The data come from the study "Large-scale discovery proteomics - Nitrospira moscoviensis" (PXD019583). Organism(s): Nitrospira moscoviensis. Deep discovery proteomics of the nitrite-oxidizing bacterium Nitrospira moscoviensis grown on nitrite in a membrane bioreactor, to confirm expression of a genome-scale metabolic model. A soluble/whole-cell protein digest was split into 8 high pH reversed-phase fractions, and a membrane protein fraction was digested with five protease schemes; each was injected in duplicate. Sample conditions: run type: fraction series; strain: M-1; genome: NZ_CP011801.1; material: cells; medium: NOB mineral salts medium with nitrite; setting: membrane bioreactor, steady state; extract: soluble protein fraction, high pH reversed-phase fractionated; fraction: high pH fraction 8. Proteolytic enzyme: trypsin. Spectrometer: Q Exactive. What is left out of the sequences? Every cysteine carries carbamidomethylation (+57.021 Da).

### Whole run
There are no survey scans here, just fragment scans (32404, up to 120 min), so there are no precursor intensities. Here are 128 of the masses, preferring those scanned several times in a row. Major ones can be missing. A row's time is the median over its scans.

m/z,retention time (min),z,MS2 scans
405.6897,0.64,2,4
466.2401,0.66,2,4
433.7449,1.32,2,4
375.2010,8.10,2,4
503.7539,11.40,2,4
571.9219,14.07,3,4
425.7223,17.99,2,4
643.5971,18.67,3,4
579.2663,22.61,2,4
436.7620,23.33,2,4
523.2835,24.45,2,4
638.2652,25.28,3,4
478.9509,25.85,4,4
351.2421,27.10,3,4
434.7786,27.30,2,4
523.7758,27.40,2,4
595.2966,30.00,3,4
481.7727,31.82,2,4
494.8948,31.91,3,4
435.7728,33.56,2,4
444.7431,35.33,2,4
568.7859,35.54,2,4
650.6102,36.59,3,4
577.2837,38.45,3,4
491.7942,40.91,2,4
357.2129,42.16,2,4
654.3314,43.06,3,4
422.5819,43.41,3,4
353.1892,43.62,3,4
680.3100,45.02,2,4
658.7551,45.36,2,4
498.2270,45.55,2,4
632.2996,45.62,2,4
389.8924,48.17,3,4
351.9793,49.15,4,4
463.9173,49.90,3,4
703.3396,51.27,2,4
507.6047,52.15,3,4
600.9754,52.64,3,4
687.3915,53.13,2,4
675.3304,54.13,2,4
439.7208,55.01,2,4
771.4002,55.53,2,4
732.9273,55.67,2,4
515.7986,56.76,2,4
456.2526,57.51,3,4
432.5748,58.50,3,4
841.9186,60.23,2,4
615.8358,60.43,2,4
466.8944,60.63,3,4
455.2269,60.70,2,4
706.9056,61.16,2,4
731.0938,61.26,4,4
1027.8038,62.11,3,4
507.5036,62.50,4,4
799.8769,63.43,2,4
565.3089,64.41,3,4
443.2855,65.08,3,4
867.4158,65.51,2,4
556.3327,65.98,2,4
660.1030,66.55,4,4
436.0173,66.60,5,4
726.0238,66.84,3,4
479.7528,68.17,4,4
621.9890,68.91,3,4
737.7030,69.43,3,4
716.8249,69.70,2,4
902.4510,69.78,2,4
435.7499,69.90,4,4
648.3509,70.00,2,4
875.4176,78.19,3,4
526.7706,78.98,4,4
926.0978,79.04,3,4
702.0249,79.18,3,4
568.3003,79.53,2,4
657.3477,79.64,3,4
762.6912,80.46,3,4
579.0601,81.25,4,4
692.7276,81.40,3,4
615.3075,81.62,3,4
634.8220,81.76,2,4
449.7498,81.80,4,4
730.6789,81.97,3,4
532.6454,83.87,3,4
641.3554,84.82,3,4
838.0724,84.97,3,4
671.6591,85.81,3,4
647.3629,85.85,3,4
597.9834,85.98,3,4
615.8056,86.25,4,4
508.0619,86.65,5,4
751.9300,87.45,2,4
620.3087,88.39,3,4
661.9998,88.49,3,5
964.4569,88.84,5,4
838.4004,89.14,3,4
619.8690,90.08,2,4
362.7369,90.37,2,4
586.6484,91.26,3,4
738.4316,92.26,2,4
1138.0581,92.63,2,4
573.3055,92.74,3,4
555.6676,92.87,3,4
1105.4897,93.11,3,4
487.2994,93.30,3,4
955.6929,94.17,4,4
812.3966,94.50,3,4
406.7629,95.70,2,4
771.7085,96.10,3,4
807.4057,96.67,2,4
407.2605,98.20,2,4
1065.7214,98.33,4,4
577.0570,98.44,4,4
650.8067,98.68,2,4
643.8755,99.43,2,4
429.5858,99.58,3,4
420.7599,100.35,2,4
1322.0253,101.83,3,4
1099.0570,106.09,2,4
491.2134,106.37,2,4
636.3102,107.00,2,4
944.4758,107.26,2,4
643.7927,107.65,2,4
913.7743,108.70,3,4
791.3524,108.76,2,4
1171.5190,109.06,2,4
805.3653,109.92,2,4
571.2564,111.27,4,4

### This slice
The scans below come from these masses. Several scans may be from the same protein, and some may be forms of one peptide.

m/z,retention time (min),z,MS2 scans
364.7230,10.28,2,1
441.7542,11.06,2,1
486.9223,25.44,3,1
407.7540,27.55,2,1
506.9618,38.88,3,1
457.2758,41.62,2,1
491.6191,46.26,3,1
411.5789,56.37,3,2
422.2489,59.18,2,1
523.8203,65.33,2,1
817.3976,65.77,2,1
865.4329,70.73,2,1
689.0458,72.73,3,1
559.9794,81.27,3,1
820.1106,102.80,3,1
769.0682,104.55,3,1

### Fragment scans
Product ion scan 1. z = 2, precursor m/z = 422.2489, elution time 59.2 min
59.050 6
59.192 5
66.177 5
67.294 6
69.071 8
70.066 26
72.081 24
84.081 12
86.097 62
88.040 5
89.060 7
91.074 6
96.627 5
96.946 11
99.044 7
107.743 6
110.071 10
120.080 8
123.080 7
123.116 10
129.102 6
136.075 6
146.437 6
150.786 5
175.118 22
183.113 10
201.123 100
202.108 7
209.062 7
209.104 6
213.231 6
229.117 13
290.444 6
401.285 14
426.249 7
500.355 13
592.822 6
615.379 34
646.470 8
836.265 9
Interpreted peaks: 201.123 = a2+; 86.097 = L/I immonium; 615.379 = y5+; 72.081 = V immonium; 175.118 = y1+; 401.285 = y3+; 229.117 = b2+; 500.355 = y4+; 88.040 = a1+
ID: DLDVLLR (0.99)

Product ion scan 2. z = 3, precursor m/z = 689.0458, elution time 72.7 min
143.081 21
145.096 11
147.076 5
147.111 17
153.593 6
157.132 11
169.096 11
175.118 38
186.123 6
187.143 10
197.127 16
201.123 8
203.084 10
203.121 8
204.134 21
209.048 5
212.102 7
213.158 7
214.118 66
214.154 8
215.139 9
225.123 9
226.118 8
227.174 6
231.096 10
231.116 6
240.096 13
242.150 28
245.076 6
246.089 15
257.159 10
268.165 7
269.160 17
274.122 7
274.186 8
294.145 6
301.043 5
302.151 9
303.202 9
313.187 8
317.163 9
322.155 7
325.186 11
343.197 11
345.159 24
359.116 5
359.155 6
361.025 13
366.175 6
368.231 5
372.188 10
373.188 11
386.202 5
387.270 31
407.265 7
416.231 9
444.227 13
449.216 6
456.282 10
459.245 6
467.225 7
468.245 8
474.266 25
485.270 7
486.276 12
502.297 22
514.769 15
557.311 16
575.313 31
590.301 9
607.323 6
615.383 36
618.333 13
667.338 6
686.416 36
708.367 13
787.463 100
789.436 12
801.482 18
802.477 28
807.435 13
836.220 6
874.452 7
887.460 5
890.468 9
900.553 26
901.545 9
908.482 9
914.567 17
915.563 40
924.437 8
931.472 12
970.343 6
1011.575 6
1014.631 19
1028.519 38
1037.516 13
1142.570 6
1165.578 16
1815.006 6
Interpreted peaks: 787.463 = y7+; 175.118 = y1+; 615.383 = y5+; 686.416 = y6+; 387.270 = y3+; 242.150 = b2+; 900.553 = y8+; 502.297 = y4+; 1165.578 = b10+; 807.435 = b7+; 708.367 = b6+; 1037.516 = b9+; 789.436 = b7-H2O+; 325.186 = internal-QIT-H2O; 343.197 = internal-QIT; 257.159 = y2-NH3+; 890.468 = b8-H2O+; 908.482 = b8+; 225.123 = b2-NH3+; 590.301 = b5-NH3+; 214.154 = a2+; 274.186 = y2+; 485.270 = y4-NH3+; 467.225 = internal-VEHT; 607.323 = b5+; 1011.575 = y9-NH3+; 366.175 = internal-VEH; 359.155 = internal-TEQ; 887.460 = b16-H2O++
ID: LQVEHTVTEQITAIDIVR (0.99)

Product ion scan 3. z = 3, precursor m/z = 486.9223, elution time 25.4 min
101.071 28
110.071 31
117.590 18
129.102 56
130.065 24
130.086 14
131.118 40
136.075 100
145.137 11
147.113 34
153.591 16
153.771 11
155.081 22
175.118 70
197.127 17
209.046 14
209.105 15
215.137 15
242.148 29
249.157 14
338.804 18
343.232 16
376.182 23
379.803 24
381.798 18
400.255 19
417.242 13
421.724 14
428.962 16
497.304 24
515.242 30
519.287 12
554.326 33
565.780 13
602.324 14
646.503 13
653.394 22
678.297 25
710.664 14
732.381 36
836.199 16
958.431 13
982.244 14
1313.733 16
Interpreted peaks: 136.075 = Y immonium; 129.102 = y1-H2O+; 147.113 = y1+; 554.326 = y6+; 515.242 = b5+; 101.071 = Q immonium; 678.297 = b6+; 497.304 = y5+; 653.394 = y7+; 400.255 = y4+; 343.232 = y3+; 249.157 = y5++; 130.086 = y1-NH3+
ID: KADEAYQVGPGPVK (0.99)

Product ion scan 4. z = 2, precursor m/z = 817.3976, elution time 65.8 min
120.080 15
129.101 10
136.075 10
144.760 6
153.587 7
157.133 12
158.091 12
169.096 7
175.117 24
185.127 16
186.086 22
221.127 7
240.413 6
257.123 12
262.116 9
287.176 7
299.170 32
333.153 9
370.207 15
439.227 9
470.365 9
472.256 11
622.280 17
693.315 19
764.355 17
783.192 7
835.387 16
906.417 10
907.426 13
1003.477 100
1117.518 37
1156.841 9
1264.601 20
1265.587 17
Interpreted peaks: 1003.477 = y10+; 1117.518 = y11+; 299.170 = b3+; 175.117 = y1+; 186.086 = internal-AN; 1264.601 = y12+; 693.315 = y6+; 764.355 = y7+; 622.280 = y5+; 185.127 = b2+; 835.387 = y8+; 120.080 = F immonium; 370.207 = b4+; 257.123 = internal-ANA; 158.091 = y1-NH3+; 157.133 = a2+; 906.417 = y9+; 333.153 = internal-NAF; 439.227 = internal-PAAAAG; 262.116 = internal-FN; 169.096 = internal-PA
ID: LANAFNPAAAAGVMCR (0.99)

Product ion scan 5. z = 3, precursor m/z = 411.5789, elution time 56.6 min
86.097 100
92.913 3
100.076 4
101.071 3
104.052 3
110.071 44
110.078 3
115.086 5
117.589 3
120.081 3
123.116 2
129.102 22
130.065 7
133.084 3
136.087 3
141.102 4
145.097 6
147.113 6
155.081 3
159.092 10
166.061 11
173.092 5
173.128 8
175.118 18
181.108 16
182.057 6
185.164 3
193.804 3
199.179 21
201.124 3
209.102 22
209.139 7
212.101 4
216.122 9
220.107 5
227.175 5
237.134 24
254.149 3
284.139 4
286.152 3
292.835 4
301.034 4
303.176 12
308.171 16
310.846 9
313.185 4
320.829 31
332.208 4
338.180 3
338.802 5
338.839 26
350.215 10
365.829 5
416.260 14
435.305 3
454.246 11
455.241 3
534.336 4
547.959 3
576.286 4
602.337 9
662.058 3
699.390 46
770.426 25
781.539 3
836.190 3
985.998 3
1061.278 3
Interpreted peaks: 86.097 = L/I immonium; 699.390 = y5+; 110.071 = H immonium; 770.426 = y6+; 237.134 = internal-VH; 209.102 = internal-HA; 199.179 = a2+; 175.118 = y1+; 181.108 = internal-HA-CO; 308.171 = internal-VHA; 416.260 = y3+; 303.176 = y2+; 454.246 = y7++; 350.215 = internal-LVH; 159.092 = W immonium; 602.337 = y4+; 209.139 = internal-VH-CO; 227.175 = b2+; 534.336 = b5+; 284.139 = internal-PW; 286.152 = y2-NH3+; 101.071 = Q immonium
ID: LLVHAPWLQR (0.99)

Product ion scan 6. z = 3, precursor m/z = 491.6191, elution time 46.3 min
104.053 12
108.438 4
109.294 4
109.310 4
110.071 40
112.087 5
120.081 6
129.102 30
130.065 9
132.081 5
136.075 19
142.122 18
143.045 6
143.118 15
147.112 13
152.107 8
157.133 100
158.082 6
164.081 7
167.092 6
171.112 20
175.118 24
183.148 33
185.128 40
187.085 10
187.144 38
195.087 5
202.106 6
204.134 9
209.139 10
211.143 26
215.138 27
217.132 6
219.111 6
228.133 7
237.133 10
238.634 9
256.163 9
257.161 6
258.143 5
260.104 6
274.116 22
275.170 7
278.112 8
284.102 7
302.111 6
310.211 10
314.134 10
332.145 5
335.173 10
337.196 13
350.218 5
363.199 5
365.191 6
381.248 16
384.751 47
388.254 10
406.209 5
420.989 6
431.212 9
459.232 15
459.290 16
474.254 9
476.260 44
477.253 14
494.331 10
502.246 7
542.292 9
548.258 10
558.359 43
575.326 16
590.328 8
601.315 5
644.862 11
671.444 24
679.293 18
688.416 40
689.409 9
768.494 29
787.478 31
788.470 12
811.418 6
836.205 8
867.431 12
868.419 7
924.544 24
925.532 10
Interpreted peaks: 157.133 = a2+; 476.260 = y4+; 688.416 = y6+; 185.128 = b2+; 110.071 = H immonium; 787.478 = y7+; 175.118 = y1+; 924.544 = y8+; 575.326 = y5+; 459.232 = y4-NH3+; 644.862 = y12++; 310.211 = internal-LVP; 431.212 = internal-VGHH; 256.163 = b3+; 238.634 = y4++; 228.133 = internal-AVG; 120.081 = F immonium; 365.191 = internal-AVGH; 332.145 = internal-GHH; 112.087 = R-NH3 immonium; 350.218 = internal-HVL
ID: AIAVGHHVLVPFGR (0.99)
Another precursor seems to contribute: LTPLVALQK/2 at m/z 491.82, with 147.112 = y1+; 215.138 = b2+; 275.170 = y2+; 388.254 = y3+; 459.290 = y4+; 558.359 = y5+; 671.444 = y6+; 768.494 = y7+

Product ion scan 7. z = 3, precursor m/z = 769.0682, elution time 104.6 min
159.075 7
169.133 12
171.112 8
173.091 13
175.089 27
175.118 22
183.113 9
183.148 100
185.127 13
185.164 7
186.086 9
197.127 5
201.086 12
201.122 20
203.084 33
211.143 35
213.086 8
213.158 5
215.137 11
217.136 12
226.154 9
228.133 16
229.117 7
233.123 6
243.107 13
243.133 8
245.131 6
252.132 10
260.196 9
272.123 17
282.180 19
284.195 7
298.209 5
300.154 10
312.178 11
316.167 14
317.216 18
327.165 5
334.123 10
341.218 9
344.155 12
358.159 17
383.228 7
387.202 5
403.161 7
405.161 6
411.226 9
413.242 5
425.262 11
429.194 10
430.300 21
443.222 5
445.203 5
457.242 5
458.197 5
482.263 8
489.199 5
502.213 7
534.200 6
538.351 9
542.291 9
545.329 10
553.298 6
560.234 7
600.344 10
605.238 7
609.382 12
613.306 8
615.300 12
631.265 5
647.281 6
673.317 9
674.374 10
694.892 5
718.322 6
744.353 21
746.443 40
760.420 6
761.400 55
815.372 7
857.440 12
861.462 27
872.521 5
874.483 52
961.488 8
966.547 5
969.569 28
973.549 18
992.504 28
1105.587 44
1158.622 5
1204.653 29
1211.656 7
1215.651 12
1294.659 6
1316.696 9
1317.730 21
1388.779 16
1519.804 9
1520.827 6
Interpreted peaks: 1105.587 = y9+; 746.443 = y6+; 1204.653 = y10+; 992.504 = y8+; 861.462 = y7+; 175.118 = y1+; 1317.730 = y11+; 282.180 = internal-PIA; 272.123 = internal-AEA; 1388.779 = y12+; 316.167 = internal-MAL; 173.091 = b2+; 609.382 = y5+; 312.178 = y2+; 425.262 = y3+; 252.132 = b3-H2O+; 334.123 = internal-AMM; 538.351 = y4+; 1519.804 = y13+; 961.488 = y17++; 284.195 = internal-ALV; 403.161 = internal-AEAM; 383.228 = b4+; 405.161 = internal-AMMA; 553.298 = y9++; 760.420 = y13++; 694.892 = y12++; 298.209 = internal-ALL
ID: ATPIAEAMMALVLMDHALLHR selected as M+1 (0.99)

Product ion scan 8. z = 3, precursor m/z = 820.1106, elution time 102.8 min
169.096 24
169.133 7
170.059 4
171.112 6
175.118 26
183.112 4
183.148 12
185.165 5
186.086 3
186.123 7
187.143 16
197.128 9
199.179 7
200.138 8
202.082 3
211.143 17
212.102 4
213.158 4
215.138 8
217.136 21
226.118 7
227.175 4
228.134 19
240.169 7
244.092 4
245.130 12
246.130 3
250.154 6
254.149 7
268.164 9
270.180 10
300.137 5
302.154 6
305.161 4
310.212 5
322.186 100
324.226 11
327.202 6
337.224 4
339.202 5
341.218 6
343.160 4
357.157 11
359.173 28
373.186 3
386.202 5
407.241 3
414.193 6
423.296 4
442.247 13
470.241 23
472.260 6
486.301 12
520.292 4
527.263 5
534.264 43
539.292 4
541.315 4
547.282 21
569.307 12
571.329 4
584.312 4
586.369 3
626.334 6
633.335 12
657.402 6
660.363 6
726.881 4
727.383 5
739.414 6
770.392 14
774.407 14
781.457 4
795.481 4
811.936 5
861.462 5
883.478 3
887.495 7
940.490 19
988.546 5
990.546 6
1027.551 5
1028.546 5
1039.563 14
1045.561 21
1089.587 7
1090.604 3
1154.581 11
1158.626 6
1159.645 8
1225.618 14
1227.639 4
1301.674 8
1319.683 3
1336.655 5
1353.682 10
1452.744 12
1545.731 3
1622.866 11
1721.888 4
Interpreted peaks: 322.186 = y2+; 534.264 = y4+; 175.118 = y1+; 470.241 = internal-PAMGL; 940.490 = y8+; 1225.618 = y11+; 1039.563 = y9+; 774.407 = y14-H2O++; 770.392 = y6+; 442.247 = y7++; 633.335 = y5+; 1452.744 = y13+; 569.307 = internal-PAMGLV; 357.157 = internal-PAMG; 1622.866 = y15+; 1154.581 = y10+; 1353.682 = y12+; 270.180 = internal-GLV; 268.164 = b3+; 240.169 = a3+; 250.154 = b3-H2O+; 327.202 = internal-GLVG; 414.193 = internal-VQAD; 302.154 = internal-MGL; 341.218 = internal-IVQ; 727.383 = y13++ M+1; 811.936 = y15++; 300.137 = internal-PAM; 1336.655 = y12-NH3+; 861.462 = y16++; 988.546 = b11-H2O+; 343.160 = internal-ADVG; 305.161 = y2-NH3+; 520.292 = y9++; 726.881 = y13++; 407.241 = internal-VGLH; 883.478 = y7+; 373.186 = internal-AMGL
ID: GPLPAMGLVGIVQADVGLHVPDFR (0.98)

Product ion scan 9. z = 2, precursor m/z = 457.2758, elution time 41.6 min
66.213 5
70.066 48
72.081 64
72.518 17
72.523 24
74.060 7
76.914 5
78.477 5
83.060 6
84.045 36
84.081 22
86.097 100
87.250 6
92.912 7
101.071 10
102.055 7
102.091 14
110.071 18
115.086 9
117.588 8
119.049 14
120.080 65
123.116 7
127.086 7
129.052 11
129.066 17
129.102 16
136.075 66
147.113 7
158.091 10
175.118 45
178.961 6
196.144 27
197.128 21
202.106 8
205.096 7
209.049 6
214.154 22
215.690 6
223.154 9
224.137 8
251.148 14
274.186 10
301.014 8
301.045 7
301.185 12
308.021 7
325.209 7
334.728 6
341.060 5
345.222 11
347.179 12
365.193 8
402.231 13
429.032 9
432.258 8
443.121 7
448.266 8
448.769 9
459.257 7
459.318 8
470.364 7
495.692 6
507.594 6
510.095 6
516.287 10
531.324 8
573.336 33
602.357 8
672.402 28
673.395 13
Interpreted peaks: 86.097 = L/I immonium; 72.081 = V immonium; 175.118 = y1+; 84.045 = Q-NH3 immonium; 573.336 = y5+; 672.402 = y6+; 214.154 = a2+; 345.222 = y3+; 158.091 = y1-NH3+; 274.186 = y2+; 101.071 = a1+; 448.769 = precursor-NH3++; 224.137 = b2-H2O+; 448.266 = precursor-H2O++
ID: QIVDLAVR (0.99)

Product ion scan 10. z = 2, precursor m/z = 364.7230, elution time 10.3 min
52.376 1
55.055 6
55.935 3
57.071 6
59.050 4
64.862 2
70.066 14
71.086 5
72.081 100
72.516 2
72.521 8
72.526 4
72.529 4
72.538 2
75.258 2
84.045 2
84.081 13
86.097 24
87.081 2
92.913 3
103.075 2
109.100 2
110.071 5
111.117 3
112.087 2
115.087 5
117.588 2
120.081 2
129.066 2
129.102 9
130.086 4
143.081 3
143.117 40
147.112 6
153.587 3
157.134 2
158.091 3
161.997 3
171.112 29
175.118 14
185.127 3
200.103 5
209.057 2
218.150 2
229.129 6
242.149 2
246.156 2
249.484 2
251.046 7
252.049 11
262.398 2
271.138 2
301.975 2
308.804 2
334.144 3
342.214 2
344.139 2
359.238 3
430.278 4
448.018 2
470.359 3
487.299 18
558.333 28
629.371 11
Interpreted peaks: 72.081 = V immonium; 143.117 = a2+; 171.112 = b2+; 558.333 = y6+; 86.097 = L/I immonium; 487.299 = y5+; 175.118 = y1+; 629.371 = y7+; 229.129 = y2-NH3+; 115.087 = internal-AA-CO; 200.103 = internal-AAG; 430.278 = y4+; 143.081 = internal-AA; 158.091 = y1-NH3+; 359.238 = y3+; 185.127 = internal-AI; 112.087 = R-NH3 immonium; 246.156 = y2+; 342.214 = y3-NH3+; 242.149 = b3+; 271.138 = internal-AAGA; 129.066 = internal-AG; 157.134 = internal-AI-CO
ID: VAAGAIAR (0.99)

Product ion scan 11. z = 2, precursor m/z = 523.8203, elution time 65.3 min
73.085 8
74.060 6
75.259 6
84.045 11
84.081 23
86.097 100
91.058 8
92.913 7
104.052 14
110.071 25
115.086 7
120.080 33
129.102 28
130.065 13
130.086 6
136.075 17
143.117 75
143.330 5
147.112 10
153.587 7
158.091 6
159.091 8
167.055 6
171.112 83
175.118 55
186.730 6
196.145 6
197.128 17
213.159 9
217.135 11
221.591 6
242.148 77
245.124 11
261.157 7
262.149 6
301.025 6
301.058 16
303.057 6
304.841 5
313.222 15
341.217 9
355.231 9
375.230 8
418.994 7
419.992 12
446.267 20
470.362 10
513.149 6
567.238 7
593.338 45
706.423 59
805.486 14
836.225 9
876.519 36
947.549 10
Interpreted peaks: 86.097 = L/I immonium; 171.112 = b2+; 242.148 = b3+; 143.117 = a2+; 706.423 = y6+; 175.118 = y1+; 593.338 = y5+; 876.519 = y8+; 120.080 = F immonium; 446.267 = y4+; 313.222 = a4+; 805.486 = y7+; 245.124 = y2-NH3+; 947.549 = y9+; 341.217 = b4+; 213.159 = internal-VL; 355.231 = internal-AAVL; 375.230 = y3+; 261.157 = internal-LF; 158.091 = y1-NH3+; 262.149 = y2+
ID: VAAVLFALSR (0.99)

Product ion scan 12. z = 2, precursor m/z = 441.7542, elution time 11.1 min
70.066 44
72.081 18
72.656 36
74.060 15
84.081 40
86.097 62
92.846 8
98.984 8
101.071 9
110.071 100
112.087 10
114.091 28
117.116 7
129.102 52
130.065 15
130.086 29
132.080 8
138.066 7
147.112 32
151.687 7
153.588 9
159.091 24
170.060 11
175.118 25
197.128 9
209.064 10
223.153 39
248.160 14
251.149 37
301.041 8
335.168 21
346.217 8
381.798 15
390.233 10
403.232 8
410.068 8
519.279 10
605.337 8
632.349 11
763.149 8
Interpreted peaks: 110.071 = H immonium; 86.097 = L/I immonium; 129.102 = y1-H2O+; 84.081 = K-NH3 immonium; 223.153 = a2+; 251.149 = b2+; 147.112 = y1+; 130.086 = y1-NH3+; 74.060 = T immonium; 248.160 = y2+; 390.233 = y4+; 519.279 = y5+
ID: HLLEAATK (0.99)

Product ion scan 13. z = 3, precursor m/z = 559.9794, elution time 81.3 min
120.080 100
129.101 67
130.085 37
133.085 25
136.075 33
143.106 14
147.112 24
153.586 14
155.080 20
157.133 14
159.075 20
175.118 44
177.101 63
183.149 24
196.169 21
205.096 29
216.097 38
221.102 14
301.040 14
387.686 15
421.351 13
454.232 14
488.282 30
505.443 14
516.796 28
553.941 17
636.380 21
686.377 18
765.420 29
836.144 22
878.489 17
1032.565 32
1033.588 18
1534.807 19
Interpreted peaks: 120.080 = F immonium; 177.101 = a2+; 175.118 = y1+; 216.097 = internal-SQ; 488.282 = y8++; 765.420 = y6+; 205.096 = b2+; 516.796 = y9++; 636.380 = y5+; 155.080 = internal-GP
ID: GFLSQLGPIEVSFKR (0.90)

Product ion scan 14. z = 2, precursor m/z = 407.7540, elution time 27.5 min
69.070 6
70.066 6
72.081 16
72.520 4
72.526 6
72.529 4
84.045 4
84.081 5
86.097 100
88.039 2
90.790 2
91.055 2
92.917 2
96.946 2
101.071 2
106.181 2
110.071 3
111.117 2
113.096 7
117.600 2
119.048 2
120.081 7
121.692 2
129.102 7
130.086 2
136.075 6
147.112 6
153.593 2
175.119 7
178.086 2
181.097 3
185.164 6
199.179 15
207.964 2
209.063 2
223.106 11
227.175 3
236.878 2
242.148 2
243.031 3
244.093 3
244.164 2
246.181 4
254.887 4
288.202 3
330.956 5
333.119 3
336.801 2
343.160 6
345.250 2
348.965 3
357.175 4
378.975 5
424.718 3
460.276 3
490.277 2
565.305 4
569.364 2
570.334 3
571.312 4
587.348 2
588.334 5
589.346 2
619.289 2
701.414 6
Interpreted peaks: 86.097 = L/I immonium; 72.081 = V immonium; 199.179 = a2+; 129.102 = y1-H2O+; 147.112 = y1+; 343.160 = internal-QDV; 701.414 = y6+; 588.334 = y5+; 84.081 = K-NH3 immonium; 246.181 = y2+; 571.312 = y5-NH3+; 84.045 = Q-NH3 immonium; 357.175 = internal-LQD; 244.093 = internal-QD; 227.175 = b2+; 460.276 = y4+; 345.250 = y3+; 101.071 = Q immonium; 130.086 = y1-NH3+; 242.148 = internal-LQ; 88.039 = D immonium
ID: ILQDVVK (0.99)

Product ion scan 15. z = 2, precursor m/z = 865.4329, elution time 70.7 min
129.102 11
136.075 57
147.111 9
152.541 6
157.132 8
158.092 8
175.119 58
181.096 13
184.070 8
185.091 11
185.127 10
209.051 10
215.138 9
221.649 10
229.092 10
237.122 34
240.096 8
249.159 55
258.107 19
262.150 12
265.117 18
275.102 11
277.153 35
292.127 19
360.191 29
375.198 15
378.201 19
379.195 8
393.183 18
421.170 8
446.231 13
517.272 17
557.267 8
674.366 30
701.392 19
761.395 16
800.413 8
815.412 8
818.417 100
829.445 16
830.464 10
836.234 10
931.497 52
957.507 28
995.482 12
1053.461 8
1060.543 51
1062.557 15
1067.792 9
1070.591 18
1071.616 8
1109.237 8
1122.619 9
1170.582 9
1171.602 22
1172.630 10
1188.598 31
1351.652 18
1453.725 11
Interpreted peaks: none made
ID: unidentified

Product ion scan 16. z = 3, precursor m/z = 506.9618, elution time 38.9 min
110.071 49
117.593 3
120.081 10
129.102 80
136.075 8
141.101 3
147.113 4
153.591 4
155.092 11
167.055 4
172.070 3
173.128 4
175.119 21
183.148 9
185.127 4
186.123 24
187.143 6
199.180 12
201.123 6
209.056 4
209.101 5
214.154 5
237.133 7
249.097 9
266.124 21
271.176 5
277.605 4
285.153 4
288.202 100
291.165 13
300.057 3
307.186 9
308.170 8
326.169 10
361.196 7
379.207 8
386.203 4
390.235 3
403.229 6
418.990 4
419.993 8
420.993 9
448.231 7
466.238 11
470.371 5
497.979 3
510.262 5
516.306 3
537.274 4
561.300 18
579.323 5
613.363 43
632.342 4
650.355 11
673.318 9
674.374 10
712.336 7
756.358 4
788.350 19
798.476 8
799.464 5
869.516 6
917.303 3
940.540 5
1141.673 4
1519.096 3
Interpreted peaks: 288.202 = y2+; 110.071 = H immonium; 613.363 = y5+; 186.123 = internal-GK; 266.124 = b2+; 175.119 = y1+; 650.355 = b6+; 466.238 = b4+; 326.169 = internal-PLD; 249.097 = b2-NH3+; 307.186 = y5++; 798.476 = y7+; 379.207 = b3+; 361.196 = b3-H2O+; 448.231 = b4-H2O+; 403.229 = y3+; 201.123 = internal-IS; 869.516 = y8+; 579.323 = b5+; 271.176 = y2-NH3+; 386.203 = y3-NH3+; 173.128 = internal-IS-CO; 632.342 = b6-H2O+; 185.127 = internal-IA; 516.306 = y4+
ID: HQISIAAGKPLDIR (0.99)
Another precursor seems to contribute: VHATGYTIIGNVSGK/3 at m/z 506.27, with 147.113 = y1+; 237.133 = b2+; 291.165 = y3+; 308.170 = b3+; 390.235 = y4+; 561.300 = y6+

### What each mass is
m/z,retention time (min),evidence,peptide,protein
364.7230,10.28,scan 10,VAAGAIAR,aroC
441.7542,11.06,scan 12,HLLEAATK,priA
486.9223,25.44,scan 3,KADEAYQVGPGPVK,pycA
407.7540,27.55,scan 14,ILQDVVK,queF
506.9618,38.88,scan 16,HQISIAAGKPLDIR,pycA
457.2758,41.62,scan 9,QIVDLAVR,pycA
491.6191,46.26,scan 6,AIAVGHHVLVPFGR,priA
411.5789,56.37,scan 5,LLVHAPWLQR,priA
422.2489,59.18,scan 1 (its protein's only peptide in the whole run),DLDVLLR,Radical SAM core domain-containing protein (A0A0K2GBX0) (rests on one peptide)
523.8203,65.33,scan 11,VAAVLFALSR,priA
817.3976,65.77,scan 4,LANAFNPAAAAGVMCR,Arsenosugar biosynthesis radical SAM protein ArsS-like C-terminal domain-containing protein (A0A0K2GHU4)
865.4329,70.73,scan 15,unlabelled,-
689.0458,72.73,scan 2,LQVEHTVTEQITAIDIVR,pycA
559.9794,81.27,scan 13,GFLSQLGPIEVSFKR,aroC
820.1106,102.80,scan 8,GPLPAMGLVGIVQADVGLHVPDFR,priA
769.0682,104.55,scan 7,ATPIAEAMMALVLMDHALLHR selected as M+1,aroC

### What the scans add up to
- Scans 2, 3, 9 and 16: 4 peptides of Pyruvate carboxylase, subunit A (pycA, A0A0K2GAB2). These scans cover residues 69-82, 89-96 and 317-348 of its 497 residues.
- Scans 5, 6, 8, 11 and 12: 5 peptides of Probable replication restart protein PriA (priA, A0A0K2G6Q3). These scans cover residues 39-52, 90-99, 178-187, 220-227 and 492-515 of its 679 residues.
- Scans 7, 10 and 13: 3 peptides of Chorismate synthase (aroC, A0A0K2GA01). These scans cover residues 135-142, 155-169 and 328-348 of its 386 residues.